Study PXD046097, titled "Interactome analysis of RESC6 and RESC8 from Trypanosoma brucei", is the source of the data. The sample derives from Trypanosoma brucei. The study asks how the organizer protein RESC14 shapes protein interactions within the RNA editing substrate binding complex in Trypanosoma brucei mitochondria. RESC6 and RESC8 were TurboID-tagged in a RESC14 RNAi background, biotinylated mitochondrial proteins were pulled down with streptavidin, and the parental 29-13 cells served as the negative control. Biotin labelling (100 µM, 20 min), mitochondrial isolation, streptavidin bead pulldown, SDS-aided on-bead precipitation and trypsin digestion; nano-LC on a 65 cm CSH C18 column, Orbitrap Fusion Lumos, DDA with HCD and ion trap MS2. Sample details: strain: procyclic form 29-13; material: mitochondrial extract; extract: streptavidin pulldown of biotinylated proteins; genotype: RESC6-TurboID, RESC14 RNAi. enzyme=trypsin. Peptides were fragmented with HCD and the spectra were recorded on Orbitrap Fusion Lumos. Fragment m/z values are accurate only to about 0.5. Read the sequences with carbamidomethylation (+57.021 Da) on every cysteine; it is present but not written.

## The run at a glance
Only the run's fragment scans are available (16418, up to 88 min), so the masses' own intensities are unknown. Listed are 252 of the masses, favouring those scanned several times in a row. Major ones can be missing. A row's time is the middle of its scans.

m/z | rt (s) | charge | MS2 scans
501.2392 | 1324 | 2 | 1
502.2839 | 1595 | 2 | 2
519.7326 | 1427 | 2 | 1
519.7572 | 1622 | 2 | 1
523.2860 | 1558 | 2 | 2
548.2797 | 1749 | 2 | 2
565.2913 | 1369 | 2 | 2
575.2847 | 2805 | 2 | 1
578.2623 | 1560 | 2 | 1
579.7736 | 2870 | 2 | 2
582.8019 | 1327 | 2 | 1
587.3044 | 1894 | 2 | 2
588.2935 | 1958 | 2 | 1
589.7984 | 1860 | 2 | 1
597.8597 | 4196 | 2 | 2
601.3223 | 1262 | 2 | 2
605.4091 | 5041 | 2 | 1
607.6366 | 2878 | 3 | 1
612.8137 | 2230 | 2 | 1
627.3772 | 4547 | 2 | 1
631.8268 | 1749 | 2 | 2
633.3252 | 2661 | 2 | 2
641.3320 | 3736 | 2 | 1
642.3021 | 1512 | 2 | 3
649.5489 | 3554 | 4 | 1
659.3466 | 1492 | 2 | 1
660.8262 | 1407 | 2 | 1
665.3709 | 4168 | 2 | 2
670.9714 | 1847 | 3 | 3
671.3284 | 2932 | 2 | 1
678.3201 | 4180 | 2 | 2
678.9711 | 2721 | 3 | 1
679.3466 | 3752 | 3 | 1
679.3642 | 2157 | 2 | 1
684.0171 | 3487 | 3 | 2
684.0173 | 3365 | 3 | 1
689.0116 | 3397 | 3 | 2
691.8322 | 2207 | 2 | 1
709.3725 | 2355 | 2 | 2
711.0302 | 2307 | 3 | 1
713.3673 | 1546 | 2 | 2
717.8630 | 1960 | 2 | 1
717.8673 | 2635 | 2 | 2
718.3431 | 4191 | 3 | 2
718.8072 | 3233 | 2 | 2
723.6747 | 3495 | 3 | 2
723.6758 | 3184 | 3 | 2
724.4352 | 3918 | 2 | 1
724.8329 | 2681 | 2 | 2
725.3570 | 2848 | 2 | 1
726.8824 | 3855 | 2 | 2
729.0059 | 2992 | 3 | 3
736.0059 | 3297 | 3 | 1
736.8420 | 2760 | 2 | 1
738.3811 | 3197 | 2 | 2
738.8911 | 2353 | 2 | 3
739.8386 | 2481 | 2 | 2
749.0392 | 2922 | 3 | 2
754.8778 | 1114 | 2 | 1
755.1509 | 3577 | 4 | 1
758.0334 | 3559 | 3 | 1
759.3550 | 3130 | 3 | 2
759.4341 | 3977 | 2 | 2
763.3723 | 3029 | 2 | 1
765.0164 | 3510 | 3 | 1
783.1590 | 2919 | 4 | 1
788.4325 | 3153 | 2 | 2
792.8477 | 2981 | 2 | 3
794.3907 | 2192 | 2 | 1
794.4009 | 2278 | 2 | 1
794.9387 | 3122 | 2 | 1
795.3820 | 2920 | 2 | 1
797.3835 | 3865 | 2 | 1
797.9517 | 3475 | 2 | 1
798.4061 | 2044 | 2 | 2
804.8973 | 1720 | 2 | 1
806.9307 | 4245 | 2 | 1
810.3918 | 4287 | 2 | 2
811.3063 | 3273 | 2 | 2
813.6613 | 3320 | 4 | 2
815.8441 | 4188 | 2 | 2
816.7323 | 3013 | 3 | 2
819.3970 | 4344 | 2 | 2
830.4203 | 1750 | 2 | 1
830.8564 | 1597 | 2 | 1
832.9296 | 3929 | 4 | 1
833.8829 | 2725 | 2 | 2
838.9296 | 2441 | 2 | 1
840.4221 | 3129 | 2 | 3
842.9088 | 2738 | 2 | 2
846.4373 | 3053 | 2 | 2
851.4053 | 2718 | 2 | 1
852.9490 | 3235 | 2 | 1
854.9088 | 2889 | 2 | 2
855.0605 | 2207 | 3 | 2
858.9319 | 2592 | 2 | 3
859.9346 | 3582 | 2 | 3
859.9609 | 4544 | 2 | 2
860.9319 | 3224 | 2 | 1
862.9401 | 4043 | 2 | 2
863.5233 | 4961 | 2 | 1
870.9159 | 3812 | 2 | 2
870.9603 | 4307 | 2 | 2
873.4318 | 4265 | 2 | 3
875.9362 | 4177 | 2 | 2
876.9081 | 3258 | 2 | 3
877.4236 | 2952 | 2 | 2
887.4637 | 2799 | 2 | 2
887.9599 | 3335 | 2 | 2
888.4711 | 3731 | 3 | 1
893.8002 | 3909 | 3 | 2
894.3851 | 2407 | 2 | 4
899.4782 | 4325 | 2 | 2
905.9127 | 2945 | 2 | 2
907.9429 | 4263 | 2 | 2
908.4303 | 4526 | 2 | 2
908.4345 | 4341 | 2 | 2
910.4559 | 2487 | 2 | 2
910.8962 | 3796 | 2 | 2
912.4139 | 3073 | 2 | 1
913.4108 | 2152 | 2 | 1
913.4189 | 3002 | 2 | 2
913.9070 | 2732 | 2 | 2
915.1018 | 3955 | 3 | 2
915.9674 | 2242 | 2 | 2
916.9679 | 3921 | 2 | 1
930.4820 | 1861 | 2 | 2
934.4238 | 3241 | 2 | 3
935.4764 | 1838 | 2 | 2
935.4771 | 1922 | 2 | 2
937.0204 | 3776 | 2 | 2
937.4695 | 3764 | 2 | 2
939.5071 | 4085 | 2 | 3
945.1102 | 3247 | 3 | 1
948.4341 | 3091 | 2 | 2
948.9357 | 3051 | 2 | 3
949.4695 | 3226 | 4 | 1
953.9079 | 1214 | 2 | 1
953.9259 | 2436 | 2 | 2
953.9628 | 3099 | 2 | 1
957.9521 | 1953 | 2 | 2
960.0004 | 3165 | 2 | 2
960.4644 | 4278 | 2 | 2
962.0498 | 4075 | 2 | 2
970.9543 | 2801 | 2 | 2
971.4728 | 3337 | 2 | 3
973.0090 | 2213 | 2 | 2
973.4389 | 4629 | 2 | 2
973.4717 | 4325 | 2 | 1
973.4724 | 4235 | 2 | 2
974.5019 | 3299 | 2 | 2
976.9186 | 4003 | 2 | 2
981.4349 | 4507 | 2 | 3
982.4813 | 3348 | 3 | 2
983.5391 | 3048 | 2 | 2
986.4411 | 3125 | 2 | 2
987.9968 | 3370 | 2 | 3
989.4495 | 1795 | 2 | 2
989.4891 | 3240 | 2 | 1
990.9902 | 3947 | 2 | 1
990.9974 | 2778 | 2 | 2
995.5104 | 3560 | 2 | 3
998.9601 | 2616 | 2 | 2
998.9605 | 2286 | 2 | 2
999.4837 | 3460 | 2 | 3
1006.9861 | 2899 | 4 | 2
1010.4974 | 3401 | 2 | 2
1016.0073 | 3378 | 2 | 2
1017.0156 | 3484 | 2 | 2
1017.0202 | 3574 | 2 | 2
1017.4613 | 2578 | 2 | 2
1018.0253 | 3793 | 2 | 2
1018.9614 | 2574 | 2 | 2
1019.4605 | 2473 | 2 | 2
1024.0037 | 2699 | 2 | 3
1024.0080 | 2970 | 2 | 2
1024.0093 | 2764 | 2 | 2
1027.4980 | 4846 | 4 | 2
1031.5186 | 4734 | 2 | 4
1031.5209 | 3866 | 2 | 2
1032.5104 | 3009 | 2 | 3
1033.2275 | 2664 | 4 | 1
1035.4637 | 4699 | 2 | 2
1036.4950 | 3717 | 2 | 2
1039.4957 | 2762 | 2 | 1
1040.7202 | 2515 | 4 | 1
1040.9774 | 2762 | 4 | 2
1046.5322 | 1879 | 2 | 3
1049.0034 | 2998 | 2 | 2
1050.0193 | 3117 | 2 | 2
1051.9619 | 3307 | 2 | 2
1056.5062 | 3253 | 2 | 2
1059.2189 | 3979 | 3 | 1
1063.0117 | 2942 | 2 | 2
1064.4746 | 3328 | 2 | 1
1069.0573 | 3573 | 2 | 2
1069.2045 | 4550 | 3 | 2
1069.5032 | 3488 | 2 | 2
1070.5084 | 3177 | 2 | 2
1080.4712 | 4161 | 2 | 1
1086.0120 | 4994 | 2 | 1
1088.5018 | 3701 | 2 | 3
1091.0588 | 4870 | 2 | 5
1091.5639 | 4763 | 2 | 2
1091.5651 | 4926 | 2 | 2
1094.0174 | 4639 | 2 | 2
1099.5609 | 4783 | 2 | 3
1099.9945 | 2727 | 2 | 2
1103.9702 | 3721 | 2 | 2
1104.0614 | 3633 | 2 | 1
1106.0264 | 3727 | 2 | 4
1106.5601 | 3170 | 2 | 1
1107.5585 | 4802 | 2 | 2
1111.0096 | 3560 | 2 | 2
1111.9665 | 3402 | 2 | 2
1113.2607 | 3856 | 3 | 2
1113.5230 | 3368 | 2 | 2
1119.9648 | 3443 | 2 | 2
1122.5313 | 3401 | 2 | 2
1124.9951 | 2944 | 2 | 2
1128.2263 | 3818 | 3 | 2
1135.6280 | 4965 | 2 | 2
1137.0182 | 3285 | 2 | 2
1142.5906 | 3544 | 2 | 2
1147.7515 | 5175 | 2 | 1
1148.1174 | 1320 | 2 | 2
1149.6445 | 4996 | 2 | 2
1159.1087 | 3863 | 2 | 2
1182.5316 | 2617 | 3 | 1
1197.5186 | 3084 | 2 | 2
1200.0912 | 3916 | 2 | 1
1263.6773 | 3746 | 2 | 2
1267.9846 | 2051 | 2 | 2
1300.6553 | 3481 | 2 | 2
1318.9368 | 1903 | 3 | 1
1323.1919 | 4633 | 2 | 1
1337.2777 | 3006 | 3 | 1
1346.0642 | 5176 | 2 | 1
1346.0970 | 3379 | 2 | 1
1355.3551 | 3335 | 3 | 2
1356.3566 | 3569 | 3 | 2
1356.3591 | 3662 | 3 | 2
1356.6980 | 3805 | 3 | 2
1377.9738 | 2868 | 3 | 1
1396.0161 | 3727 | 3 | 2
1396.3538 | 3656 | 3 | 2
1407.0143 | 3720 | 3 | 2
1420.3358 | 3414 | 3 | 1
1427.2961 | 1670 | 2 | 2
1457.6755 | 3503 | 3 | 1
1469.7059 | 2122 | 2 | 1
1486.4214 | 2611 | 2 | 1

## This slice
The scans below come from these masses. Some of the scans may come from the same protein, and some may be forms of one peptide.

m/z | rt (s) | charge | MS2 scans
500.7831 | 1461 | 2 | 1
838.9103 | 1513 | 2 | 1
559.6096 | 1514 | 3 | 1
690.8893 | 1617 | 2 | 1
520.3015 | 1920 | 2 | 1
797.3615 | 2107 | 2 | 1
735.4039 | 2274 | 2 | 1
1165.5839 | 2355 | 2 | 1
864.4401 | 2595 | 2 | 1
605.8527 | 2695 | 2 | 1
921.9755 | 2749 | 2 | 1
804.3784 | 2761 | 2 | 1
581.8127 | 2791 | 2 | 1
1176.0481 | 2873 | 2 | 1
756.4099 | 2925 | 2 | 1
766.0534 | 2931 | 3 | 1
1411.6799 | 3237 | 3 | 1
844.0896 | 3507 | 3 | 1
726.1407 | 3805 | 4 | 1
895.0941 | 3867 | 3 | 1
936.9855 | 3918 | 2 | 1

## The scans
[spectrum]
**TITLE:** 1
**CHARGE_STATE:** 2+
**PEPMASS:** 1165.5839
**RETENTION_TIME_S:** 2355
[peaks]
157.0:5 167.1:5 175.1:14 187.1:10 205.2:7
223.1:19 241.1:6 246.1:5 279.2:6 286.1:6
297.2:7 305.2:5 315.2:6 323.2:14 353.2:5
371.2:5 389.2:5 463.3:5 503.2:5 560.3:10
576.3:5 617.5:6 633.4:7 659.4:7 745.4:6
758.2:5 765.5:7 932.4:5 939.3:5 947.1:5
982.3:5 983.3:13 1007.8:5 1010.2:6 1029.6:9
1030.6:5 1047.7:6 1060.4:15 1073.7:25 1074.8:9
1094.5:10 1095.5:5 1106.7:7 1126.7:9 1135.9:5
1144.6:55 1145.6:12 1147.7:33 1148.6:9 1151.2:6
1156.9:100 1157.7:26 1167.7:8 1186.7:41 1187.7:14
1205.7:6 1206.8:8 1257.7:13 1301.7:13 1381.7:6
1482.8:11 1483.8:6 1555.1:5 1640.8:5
Best hit: NPSNFVVRDDLPQSQGSSVQR [near certain, 99%]
What each peak is:
175.1  y1
560.3  b5
576.3  y5
633.4  y6
659.4  b6
1029.6  b9
1030.6  b9 M+1
1060.4  y19^2
1073.7  y10
1074.8  y10 M+1
1126.7  b10-H2O
1144.6  b10
1145.6  b10 M+1
1156.9  precursor-H2O^2
1186.7  y11
1187.7  y11 M+1
1257.7  b11
1301.7  y12
1482.8  b13
1483.8  b13 M+1

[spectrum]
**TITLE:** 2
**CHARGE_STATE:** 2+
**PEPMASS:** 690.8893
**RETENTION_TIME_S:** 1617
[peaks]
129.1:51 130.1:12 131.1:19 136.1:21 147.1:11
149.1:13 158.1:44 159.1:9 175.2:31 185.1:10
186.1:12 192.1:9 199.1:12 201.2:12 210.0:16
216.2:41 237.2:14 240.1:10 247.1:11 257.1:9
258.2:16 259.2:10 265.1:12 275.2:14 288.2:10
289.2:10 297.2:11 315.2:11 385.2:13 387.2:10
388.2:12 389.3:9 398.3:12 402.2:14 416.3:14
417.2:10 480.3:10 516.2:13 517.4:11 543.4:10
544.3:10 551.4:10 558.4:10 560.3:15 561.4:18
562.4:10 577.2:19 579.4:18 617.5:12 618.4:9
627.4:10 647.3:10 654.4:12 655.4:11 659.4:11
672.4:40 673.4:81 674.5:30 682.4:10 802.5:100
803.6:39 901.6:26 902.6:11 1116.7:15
Best hit: YTSKVPFRPTGK [near certain, 99%]
What each peak is:
129.1  y1-H2O
147.1  y1
237.2  a2
247.1  b2-H2O
265.1  b2
288.2  y3-NH3
385.2  y4-NH3
402.2  y4
480.3  b4
551.4  a5
558.4  y5
561.4  b5-H2O
579.4  b5
659.4  b6-NH3
802.5  y7
803.6  y7 M+1
901.6  y8
902.6  y8 M+1
1116.7  y10

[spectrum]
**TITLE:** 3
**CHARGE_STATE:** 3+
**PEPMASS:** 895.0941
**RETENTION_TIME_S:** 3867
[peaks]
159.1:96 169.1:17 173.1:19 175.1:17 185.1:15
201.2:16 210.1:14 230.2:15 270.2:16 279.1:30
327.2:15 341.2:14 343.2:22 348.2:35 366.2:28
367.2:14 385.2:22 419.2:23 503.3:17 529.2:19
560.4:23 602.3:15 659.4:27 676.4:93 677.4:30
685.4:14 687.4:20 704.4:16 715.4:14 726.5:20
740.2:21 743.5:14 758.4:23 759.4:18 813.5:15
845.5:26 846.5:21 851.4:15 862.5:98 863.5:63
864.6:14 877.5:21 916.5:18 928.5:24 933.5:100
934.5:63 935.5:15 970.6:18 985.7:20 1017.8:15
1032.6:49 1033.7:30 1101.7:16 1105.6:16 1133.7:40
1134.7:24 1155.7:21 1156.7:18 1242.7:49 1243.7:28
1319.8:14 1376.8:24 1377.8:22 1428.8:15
Best hit: not identified

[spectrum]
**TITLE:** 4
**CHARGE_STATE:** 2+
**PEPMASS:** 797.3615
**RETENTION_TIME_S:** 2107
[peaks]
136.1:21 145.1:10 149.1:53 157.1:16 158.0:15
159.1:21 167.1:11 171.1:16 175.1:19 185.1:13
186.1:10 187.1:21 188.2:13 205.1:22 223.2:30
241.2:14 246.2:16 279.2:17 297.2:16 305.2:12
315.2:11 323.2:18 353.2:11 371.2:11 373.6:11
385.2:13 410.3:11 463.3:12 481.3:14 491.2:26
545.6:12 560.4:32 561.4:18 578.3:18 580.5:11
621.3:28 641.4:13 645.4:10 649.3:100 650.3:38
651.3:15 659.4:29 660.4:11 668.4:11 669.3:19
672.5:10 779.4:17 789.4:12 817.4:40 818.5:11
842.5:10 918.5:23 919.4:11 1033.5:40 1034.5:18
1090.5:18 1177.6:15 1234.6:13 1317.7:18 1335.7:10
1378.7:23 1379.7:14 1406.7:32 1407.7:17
Best hit: none found

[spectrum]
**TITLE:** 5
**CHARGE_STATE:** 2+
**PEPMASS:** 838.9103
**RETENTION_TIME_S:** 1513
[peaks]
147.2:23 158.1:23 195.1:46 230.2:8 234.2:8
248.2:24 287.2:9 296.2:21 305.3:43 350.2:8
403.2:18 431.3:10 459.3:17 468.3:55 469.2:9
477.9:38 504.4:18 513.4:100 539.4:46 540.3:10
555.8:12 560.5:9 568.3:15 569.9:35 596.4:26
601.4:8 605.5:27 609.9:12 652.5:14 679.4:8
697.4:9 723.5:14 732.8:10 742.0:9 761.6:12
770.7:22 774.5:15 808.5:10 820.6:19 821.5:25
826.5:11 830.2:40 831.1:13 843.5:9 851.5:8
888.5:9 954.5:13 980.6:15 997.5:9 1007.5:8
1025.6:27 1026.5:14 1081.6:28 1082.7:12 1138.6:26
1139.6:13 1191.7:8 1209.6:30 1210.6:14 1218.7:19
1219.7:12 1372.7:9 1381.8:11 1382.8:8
Best hit: HGTYHTEQAIAYGTK [near certain, 99%]
What each peak is:
147.2  y1
195.1  b2
230.2  y2-H2O
248.2  y2
287.2  y3-H2O
296.2  b3
305.3  y3
431.3  a4
459.3  b4
468.3  y4
469.2  y4 M+1
477.9  b8^2
513.4  b9^2
539.4  y5
540.3  y5 M+1
568.3  a5
569.9  b10^2
596.4  b5
605.5  b11^2
609.9  y11^2
652.5  y6
679.4  b6-H2O
697.4  b6
723.5  y7
742.0  y13^2
770.7  y14^2
808.5  b7-H2O
826.5  b7
830.2  precursor-H2O^2
851.5  y8
954.5  b8
980.6  y9
997.5  a9
1007.5  b9-H2O
1025.6  b9
1026.5  b9 M+1
1081.6  y10
1082.7  y10 M+1
1138.6  b10
1139.6  b10 M+1
1191.7  b11-H2O
1209.6  b11
1210.6  b11 M+1
1218.7  y11
1219.7  y11 M+1
1372.7  b12
1381.8  y12
1382.8  y12 M+1

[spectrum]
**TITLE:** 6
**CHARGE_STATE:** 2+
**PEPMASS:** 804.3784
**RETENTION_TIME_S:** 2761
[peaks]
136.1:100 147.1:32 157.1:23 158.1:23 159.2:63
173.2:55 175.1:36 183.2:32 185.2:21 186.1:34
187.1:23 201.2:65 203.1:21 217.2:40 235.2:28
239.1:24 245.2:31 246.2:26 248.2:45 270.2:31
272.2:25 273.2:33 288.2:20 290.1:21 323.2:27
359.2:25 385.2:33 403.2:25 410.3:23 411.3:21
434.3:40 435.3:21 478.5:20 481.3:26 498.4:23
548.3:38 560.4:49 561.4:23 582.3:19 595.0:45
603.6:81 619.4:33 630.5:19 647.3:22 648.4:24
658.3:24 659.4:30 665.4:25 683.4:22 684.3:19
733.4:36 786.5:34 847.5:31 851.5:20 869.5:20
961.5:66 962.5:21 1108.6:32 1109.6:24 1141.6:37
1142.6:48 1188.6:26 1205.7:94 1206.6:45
Best hit: LSSDPFNNNANWTK [near certain, 99%]
What each peak is:
147.1  y1
159.2  Imm-W
173.2  a2
183.2  b2-H2O
201.2  b2
248.2  y2
270.2  b3-H2O
288.2  b3
385.2  b4-H2O
403.2  b4
434.3  y3
481.3  y8^2
548.3  y4
603.6  y10^2
619.4  y5
647.3  b6
733.4  y6
847.5  y7
961.5  y8
962.5  y8 M+1
1108.6  y9
1109.6  y9 M+1
1188.6  y10-NH3
1205.7  y10
1206.6  y10 M+1

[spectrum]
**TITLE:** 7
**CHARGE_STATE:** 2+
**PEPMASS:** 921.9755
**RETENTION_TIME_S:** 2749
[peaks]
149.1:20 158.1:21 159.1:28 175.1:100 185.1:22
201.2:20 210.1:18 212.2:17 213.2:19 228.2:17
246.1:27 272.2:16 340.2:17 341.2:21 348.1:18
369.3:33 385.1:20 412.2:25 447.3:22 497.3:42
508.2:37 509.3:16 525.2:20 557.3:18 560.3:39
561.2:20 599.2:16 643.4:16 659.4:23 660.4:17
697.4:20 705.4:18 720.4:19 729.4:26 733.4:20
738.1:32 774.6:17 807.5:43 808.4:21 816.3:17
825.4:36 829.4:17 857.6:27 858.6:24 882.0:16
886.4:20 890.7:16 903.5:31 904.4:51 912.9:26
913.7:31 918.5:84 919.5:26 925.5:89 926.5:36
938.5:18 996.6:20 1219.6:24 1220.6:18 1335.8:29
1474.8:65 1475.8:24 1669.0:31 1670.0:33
Best hit: LVRPQESDAPLEAFDR [very likely, 90%]
What each peak is:
158.1  y1-NH3
175.1  y1
185.1  a2
213.2  b2
272.2  y2-H2O
341.2  a3
369.3  b3
508.2  y4
509.3  y4 M+1
705.4  b6-H2O
733.4  y6-NH3
738.1  y13^2
816.3  y14^2
829.4  y7-H2O
912.9  precursor-H2O^2
918.5  y8
919.5  y8 M+1
925.5  b8
926.5  b8 M+1
996.6  b9
1335.8  b12
1474.8  y13
1475.8  y13 M+1
1669.0  b15
1670.0  b15 M+1

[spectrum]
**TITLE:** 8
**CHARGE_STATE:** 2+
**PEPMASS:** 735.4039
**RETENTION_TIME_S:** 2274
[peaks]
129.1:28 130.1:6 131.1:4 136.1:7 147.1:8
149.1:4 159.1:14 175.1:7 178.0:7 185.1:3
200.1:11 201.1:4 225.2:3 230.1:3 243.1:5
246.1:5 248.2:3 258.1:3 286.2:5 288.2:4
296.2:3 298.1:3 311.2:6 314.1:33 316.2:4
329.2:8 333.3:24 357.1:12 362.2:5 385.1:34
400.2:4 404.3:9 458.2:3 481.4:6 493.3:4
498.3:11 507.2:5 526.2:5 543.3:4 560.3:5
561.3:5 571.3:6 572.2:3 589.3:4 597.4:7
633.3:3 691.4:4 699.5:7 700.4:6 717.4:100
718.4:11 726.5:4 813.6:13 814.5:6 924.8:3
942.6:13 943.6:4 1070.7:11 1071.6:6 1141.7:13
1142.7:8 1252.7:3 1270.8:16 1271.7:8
Best hit: AKEAQESEVPLLR [near certain, 99%]
What each peak is:
175.1  y1
200.1  b2
288.2  y2
311.2  b3-H2O
329.2  b3
400.2  b4
481.4  y4-NH3
498.3  y4
597.4  y5
813.6  y7
814.5  y7 M+1
942.6  y8
943.6  y8 M+1
1070.7  y9
1071.6  y9 M+1
1141.7  y10
1142.7  y10 M+1
1252.7  y11-H2O
1270.8  y11
1271.7  y11 M+1

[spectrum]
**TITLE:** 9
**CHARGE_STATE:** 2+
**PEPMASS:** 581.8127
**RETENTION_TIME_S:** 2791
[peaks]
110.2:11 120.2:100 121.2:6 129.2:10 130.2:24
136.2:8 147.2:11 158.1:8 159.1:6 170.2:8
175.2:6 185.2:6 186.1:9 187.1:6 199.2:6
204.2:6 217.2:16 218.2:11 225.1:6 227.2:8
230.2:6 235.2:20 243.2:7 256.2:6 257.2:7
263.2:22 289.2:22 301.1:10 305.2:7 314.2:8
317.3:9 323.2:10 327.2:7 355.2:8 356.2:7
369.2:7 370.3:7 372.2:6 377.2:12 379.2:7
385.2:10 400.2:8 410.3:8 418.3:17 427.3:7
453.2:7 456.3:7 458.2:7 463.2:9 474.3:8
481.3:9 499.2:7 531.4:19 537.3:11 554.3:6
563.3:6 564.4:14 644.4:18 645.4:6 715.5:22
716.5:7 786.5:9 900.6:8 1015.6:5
Best hit: FDNAALLEAAK [near certain, 99%]
What each peak is:
129.2  y1-H2O
130.2  y1-NH3
147.2  y1
218.2  y2
235.2  a2
263.2  b2
289.2  y3
377.2  b3
400.2  y4-H2O
418.3  y4
531.4  y5
644.4  y6
645.4  y6 M+1
715.5  y7
716.5  y7 M+1
786.5  y8
900.6  y9
1015.6  y10

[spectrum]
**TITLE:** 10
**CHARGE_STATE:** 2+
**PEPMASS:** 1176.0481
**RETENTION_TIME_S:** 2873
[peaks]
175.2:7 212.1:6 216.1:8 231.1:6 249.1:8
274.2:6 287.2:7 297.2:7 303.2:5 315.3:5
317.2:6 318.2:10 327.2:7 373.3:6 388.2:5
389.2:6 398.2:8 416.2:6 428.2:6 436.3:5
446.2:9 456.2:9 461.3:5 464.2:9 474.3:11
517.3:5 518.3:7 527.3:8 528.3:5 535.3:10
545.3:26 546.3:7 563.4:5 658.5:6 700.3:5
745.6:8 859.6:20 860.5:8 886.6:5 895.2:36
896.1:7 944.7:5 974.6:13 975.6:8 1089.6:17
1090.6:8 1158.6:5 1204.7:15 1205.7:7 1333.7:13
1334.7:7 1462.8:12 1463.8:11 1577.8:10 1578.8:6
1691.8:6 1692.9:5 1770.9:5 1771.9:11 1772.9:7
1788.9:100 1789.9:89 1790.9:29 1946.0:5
Best hit: FTSAGVPNDEEDDDNSIATVVR [near certain, 99%]
What each peak is:
175.2  y1
231.1  b2-H2O
249.1  b2
274.2  y2
318.2  b3-H2O
373.3  y3
389.2  b4-H2O
436.3  a5
446.2  b5-H2O
464.2  b5
474.3  y4
535.3  a6
545.3  b6-H2O or y5
563.4  b6
658.5  y6
745.6  y7
859.6  y8
860.5  y8 M+1
895.2  y16^2
944.7  y17^2
974.6  y9
975.6  y9 M+1
1089.6  y10
1090.6  y10 M+1
1204.7  y11
1205.7  y11 M+1
1333.7  y12
1334.7  y12 M+1
1462.8  y13
1463.8  y13 M+1
1577.8  y14
1578.8  y14 M+1
1691.8  y15
1692.9  y15 M+1
1770.9  y16-H2O
1771.9  y16-NH3
1772.9  y16-NH3 M+1
1788.9  y16
1789.9  y16 M+1

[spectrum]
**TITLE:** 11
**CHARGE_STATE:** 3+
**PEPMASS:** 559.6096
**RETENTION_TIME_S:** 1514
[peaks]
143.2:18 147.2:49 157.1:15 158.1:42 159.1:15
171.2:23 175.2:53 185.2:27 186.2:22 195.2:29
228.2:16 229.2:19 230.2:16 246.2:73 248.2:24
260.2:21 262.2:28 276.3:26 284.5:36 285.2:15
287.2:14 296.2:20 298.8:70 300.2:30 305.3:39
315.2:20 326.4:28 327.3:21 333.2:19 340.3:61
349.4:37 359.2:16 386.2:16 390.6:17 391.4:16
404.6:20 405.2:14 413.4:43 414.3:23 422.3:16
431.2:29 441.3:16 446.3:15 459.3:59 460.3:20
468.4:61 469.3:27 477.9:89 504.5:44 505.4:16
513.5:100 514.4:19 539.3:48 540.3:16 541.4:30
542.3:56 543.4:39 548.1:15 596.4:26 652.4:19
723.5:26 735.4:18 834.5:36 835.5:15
Same neutral mass as scan 5, in a different charge state and at about the same time. The peaks in common include that scan's b9^2, y1, y2, y3, y4, y5, y6 and y7.
Best hit: HGTYHTEQAIAYGTK [near certain, 99%]
What each peak is:
147.2  y1
195.2  b2
248.2  y2
287.2  y3-H2O
296.2  b3
298.8  b5^2
305.3  y3
349.4  b6^2
431.2  a4
441.3  b4-H2O
459.3  b4
460.3  b4 M+1
468.4  y4
477.9  b8^2
504.5  b9-H2O^2
513.5  b9^2
539.3  y5
540.3  y5 M+1
541.4  y10^2
596.4  b5 or b11-H2O^2
652.4  y6
723.5  y7

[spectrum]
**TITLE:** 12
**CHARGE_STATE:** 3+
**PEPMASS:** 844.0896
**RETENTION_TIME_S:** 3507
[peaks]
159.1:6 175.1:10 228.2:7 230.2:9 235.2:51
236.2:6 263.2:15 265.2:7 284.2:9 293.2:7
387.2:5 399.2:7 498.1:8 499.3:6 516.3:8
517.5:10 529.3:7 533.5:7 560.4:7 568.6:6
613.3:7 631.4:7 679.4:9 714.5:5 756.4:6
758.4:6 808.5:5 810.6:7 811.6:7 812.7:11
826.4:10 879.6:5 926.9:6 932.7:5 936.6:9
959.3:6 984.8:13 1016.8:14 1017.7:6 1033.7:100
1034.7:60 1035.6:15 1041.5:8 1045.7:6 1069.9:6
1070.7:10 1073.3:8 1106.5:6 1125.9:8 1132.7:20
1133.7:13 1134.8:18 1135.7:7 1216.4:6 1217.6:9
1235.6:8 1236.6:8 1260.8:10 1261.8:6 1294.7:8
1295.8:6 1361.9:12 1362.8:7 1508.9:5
Best hit: VYEGDDVDEFTKVPGSIYLVER [near certain, 99%]
What each peak is:
175.1  y1
235.2  a2
263.2  b2
516.3  y4
517.5  y9^2
679.4  y5
810.6  y14-H2O^2
826.4  b15^2
879.6  y7
936.6  y8
1033.7  y9
1034.7  y9 M+1
1041.5  y18^2
1132.7  y10
1133.7  y10 M+1
1134.8  y20^2
1216.4  y21^2
1260.8  y11
1261.8  y11 M+1
1361.9  y12
1362.8  y12 M+1
1508.9  y13

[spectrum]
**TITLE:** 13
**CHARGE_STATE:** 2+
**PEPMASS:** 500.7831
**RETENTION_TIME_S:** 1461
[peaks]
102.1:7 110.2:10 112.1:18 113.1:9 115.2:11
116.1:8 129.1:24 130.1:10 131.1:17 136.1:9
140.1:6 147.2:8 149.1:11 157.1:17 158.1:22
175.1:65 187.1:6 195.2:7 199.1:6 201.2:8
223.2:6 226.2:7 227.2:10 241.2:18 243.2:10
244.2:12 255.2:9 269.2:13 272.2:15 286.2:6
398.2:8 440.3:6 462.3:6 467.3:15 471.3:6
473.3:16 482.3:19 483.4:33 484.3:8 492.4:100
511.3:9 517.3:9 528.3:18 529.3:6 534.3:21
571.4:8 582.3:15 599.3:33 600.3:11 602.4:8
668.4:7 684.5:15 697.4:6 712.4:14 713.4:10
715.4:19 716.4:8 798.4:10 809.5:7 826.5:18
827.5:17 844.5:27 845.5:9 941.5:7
Best hit: RELEAINR [near certain, 99%]
What each peak is:
129.1  a1
157.1  y1-H2O
158.1  y1-NH3
175.1  y1
269.2  b2-NH3
272.2  y2-NH3
286.2  b2
473.3  y4
511.3  b4-NH3
528.3  b4
529.3  b4 M+1
571.4  a5
582.3  b5-NH3
599.3  b5
600.3  b5 M+1
602.4  y5
684.5  a6
697.4  y6-H2O
712.4  b6
715.4  y6
716.4  y6 M+1
798.4  a7
809.5  b7-NH3
826.5  b7
844.5  y7
845.5  y7 M+1

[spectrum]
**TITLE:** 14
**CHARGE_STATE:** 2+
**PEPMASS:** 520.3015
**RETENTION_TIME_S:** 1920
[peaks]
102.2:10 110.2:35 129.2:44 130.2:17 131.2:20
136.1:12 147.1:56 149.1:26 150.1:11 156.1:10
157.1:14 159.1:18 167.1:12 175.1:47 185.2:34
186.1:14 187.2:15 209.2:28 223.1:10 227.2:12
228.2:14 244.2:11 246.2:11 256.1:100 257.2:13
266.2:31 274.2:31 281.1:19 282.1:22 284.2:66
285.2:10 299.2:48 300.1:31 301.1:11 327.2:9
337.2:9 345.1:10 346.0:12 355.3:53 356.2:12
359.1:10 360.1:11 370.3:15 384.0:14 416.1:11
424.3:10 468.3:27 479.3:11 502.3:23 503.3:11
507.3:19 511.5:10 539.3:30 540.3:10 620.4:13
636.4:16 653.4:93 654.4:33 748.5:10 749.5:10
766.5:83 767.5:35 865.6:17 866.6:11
Best hit: SSVINAIAHK [near certain, 99%]
What each peak is:
110.2  Imm-H
129.2  y1-H2O
147.1  y1 or a2
157.1  b2-H2O
175.1  b2
246.2  a3
256.1  b3-H2O
266.2  y2-H2O
274.2  b3
284.2  y2
337.2  y3-H2O
355.3  y3
356.2  y3 M+1
384.0  y7^2
468.3  y4
511.5  precursor-H2O^2
539.3  y5
540.3  y5 M+1
636.4  y6-NH3
653.4  y6
654.4  y6 M+1
766.5  y7
767.5  y7 M+1
865.6  y8
866.6  y8 M+1

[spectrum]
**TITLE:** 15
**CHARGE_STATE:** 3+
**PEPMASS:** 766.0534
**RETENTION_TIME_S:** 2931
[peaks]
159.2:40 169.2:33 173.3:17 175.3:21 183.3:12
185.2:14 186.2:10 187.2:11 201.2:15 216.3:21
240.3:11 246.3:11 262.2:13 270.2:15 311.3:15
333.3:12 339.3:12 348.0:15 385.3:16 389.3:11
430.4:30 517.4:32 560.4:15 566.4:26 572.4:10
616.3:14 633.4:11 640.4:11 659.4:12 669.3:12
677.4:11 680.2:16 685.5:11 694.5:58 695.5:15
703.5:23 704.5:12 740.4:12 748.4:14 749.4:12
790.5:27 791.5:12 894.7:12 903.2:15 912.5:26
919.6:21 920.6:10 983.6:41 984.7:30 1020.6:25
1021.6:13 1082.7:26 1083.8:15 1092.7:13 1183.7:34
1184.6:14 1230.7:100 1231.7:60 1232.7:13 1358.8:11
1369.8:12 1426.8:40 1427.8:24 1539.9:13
Best hit: ISQYNFGQKPLTESWSPTGR [near certain, 99%]
What each peak is:
159.2  Imm-W
173.3  a2
175.3  y1
183.3  b2-H2O
201.2  b2
311.3  b3-H2O
333.3  y3
430.4  y4
517.4  y5
616.3  y11^2
680.2  y12^2
685.5  y6-H2O
703.5  y6
704.5  y6 M+1
790.5  y7
791.5  y7 M+1
903.2  y16^2
919.6  y8
1020.6  y9
1021.6  y9 M+1
1230.7  y11
1231.7  y11 M+1
1358.8  y12

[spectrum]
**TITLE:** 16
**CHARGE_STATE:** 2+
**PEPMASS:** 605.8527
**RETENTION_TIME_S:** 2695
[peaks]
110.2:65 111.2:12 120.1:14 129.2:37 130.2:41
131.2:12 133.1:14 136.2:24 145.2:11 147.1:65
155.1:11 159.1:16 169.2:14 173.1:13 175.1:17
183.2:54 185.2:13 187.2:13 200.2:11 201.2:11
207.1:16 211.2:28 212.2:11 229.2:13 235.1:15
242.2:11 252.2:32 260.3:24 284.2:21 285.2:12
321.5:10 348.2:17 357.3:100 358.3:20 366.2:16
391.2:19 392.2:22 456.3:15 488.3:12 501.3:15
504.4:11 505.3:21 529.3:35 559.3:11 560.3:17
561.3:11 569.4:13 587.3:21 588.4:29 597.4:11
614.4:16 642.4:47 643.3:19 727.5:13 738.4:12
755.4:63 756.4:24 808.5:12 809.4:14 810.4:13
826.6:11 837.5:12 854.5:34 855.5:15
Best hit: HNNYILVPIK [near certain, 99%]
What each peak is:
129.2  y1-H2O
130.2  y1-NH3
136.2  Imm-Y
147.1  y1
235.1  b2-NH3
252.2  b2
260.3  y2
348.2  b3-H2O
357.3  y3
358.3  y3 M+1
366.2  b3
456.3  y4
501.3  a4
529.3  b4
569.4  y5
642.4  b5
643.3  b5 M+1
738.4  b6-NH3
755.4  b6
756.4  b6 M+1
837.5  b7-NH3
854.5  b7
855.5  b7 M+1

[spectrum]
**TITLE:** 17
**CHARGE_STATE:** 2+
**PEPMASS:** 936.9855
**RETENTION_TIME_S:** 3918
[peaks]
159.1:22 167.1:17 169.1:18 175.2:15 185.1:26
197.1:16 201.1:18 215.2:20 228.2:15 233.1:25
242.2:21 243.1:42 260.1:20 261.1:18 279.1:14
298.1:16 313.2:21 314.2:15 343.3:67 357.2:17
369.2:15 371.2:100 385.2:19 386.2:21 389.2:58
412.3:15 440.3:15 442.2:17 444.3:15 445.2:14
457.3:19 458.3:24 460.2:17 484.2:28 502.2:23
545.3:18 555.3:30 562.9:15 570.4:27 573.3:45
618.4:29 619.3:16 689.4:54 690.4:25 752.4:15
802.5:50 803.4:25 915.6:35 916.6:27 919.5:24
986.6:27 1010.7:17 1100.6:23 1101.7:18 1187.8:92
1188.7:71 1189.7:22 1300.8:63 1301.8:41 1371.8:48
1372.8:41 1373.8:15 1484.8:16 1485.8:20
Best hit: EMQLAISNALLACDPVK [near certain, 99%]
What each peak is:
228.2  y2-H2O
233.1  a2
243.1  b2-H2O
343.3  y3
371.2  b3-H2O
389.2  b3
440.3  y4-H2O
458.3  y4
484.2  b4-H2O
502.2  b4
545.3  a5
555.3  b5-H2O
573.3  b5
618.4  y5
689.4  y6
690.4  y6 M+1
802.5  y7
803.4  y7 M+1
915.6  y8
916.6  y8 M+1
986.6  y9
1100.6  y10
1101.7  y10 M+1
1187.8  y11
1188.7  y11 M+1
1300.8  y12
1301.8  y12 M+1
1371.8  y13
1372.8  y13 M+1
1484.8  y14

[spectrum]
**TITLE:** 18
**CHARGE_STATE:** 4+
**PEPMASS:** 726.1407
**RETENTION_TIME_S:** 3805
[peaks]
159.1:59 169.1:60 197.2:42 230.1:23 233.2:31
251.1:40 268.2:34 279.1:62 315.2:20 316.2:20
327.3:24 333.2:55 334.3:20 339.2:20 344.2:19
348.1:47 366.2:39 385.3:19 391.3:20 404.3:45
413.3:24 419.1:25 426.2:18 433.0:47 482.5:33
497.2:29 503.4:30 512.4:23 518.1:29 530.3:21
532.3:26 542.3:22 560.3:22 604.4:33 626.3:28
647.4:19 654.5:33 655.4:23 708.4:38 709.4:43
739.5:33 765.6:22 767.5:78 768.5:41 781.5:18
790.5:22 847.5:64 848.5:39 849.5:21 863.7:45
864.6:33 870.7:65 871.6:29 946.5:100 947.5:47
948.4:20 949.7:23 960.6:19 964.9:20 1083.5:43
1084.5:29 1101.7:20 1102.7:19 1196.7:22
Best hit: ASREPLLPVAAAPVFSVLHPSDDTNAAR [near certain, 99%]
What each peak is:
159.1  b2
315.2  b3
413.3  y4-H2O
426.2  b4-H2O
433.0  b8^2
482.5  b9^2
518.1  b10^2
532.3  y5
542.3  y10^2
647.4  y6
654.5  b6
765.6  y14^2
767.5  b7
768.5  b7 M+1
847.5  b8-NH3
848.5  b8-NH3 M+1
863.7  y16^2
946.5  y9
947.5  y9 M+1
1083.5  y10
1084.5  y10 M+1
1196.7  y11

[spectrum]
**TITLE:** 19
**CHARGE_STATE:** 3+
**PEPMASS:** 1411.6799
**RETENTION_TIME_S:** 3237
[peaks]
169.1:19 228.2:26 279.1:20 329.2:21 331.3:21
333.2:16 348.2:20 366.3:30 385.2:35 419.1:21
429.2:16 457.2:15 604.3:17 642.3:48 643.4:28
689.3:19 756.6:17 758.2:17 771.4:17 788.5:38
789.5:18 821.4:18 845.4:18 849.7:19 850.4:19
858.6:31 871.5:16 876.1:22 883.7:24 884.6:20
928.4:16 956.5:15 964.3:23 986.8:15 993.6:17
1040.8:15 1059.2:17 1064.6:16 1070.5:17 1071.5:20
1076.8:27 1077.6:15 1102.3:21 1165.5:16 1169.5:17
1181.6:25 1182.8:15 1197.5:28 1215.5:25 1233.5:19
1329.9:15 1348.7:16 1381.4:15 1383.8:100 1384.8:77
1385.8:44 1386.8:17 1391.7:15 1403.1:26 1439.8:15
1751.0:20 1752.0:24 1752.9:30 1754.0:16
Best hit: unassigned

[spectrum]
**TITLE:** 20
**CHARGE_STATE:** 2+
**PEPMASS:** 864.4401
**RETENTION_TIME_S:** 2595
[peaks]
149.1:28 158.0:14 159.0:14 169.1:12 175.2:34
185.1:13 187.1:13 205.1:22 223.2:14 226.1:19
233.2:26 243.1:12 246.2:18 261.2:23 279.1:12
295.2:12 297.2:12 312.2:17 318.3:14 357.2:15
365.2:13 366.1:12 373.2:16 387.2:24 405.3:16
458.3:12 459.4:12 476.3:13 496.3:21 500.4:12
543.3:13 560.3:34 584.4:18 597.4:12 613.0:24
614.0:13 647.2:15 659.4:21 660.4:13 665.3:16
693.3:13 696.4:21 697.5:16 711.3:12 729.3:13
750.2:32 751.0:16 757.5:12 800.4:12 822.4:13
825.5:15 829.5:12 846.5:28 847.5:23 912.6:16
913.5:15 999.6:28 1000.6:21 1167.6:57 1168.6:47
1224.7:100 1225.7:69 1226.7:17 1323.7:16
Best hit: LFGSVGPASSEAEALHR [near certain, 99%]
What each peak is:
175.2  y1
233.2  a2
261.2  b2
295.2  y2-NH3
312.2  y2
318.3  b3
387.2  b4-H2O
405.3  b4
476.3  a5
496.3  y4
500.4  y9^2
543.3  b6-H2O
584.4  y11^2
613.0  y12^2
696.4  y6
825.5  y7
912.6  y8
999.6  y9
1000.6  y9 M+1
1167.6  y11
1168.6  y11 M+1
1224.7  y12
1225.7  y12 M+1
1323.7  y13

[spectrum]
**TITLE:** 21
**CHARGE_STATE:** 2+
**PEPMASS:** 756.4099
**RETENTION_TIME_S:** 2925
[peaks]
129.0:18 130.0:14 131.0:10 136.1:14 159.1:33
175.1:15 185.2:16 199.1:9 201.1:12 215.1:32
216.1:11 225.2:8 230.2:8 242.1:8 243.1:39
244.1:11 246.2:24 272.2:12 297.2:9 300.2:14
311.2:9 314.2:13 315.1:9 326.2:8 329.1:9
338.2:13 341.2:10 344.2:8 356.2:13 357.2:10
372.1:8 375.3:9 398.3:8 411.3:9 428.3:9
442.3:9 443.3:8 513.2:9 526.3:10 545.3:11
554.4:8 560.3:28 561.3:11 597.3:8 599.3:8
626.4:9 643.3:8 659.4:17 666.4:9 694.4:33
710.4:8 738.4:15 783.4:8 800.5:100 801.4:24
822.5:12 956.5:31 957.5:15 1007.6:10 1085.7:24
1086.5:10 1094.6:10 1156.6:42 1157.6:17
Best hit: ELIAEGVPLNTEAR [near certain, 99%]
What each peak is:
175.1  y1
215.1  a2
225.2  b2-H2O
243.1  b2
246.2  y2
338.2  b3-H2O
356.2  b3
375.3  y3
694.4  b7-H2O
783.4  y7-NH3
800.5  y7
801.4  y7 M+1
956.5  y9
957.5  y9 M+1
1085.7  y10
1086.5  y10 M+1
1156.6  y11
1157.6  y11 M+1

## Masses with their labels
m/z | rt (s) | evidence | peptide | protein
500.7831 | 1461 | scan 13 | RELEAINR | pfk
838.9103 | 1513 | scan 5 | HGTYHTEQAIAYGTK | Tb03.48O8.710
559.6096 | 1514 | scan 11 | HGTYHTEQAIAYGTK | Tb03.48O8.710
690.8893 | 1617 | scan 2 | YTSKVPFRPTGK | 40S ribosomal protein S26 (Q384J9)
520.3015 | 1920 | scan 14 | SSVINAIAHK | Tb06.4M18.770
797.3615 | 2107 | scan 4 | unknown | -
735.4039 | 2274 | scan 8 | AKEAQESEVPLLR | Tb06.4M18.770
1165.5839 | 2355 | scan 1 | NPSNFVVRDDLPQSQGSSVQR | 30M24.70
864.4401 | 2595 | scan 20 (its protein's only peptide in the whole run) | LFGSVGPASSEAEALHR | Tb05.29K2.720 (rests on one peptide)
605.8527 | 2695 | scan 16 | HNNYILVPIK | pfk
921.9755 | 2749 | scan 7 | LVRPQESDAPLEAFDR | Tb07.27M11.920
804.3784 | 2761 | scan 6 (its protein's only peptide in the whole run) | LSSDPFNNNANWTK | 60S ribosomal protein L28, putative (Q385E9) (rests on one peptide)
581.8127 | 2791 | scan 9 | FDNAALLEAAK | Mitochondrial processing peptidase alpha subunit, putative (Q386B6)
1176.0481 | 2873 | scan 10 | FTSAGVPNDEEDDDNSIATVVR | Tb06.4M18.770
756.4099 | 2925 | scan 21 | ELIAEGVPLNTEAR | 30M24.70
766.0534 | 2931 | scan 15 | ISQYNFGQKPLTESWSPTGR | Mitochondrial processing peptidase alpha subunit, putative (Q386B6)
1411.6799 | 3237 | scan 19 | unknown | -
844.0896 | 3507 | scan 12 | VYEGDDVDEFTKVPGSIYLVER | Tb07.27M11.920
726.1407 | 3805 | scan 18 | ASREPLLPVAAAPVFSVLHPSDDTNAAR | 30M24.350
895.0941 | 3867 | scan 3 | unknown | -
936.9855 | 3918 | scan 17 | EMQLAISNALLACDPVK | 30M24.350

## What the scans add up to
- Scans 1 and 21: 2 peptides of Acyl-CoA oxidase C-terminal domain-containing protein (30M24.70, Q586U0). These scans cover residues 95-115 and 198-211 of its 728 residues.
- Scans 7 and 12: 2 peptides of Uncharacterized protein (Tb07.27M11.920, Q57WP3). These scans cover residues 1287-1308 and 1366-1381 of its 1399 residues.
- Scans 8, 10 and 14: 3 peptides of Uncharacterized protein (Tb06.4M18.770, Q584S1). These scans cover residues 209-221, 556-565 and 835-856 of its 924 residues.
- Scans 9 and 15: 2 peptides of Mitochondrial processing peptidase alpha subunit, putative (Tb11.02.1480, Q386B6). These scans cover residues 21-40 and 421-431 of its 518 residues.
- Scans 13 and 16: 2 peptides of ATP-dependent 6-phosphofructokinase (pfk, O15648). These scans cover residues 419-428 and 468-475 of its 487 residues.
- Scans 17 and 18: 2 peptides of Uncharacterized protein (30M24.350, Q586Q0). These scans cover residues 365-392 and 616-632 of its 656 residues.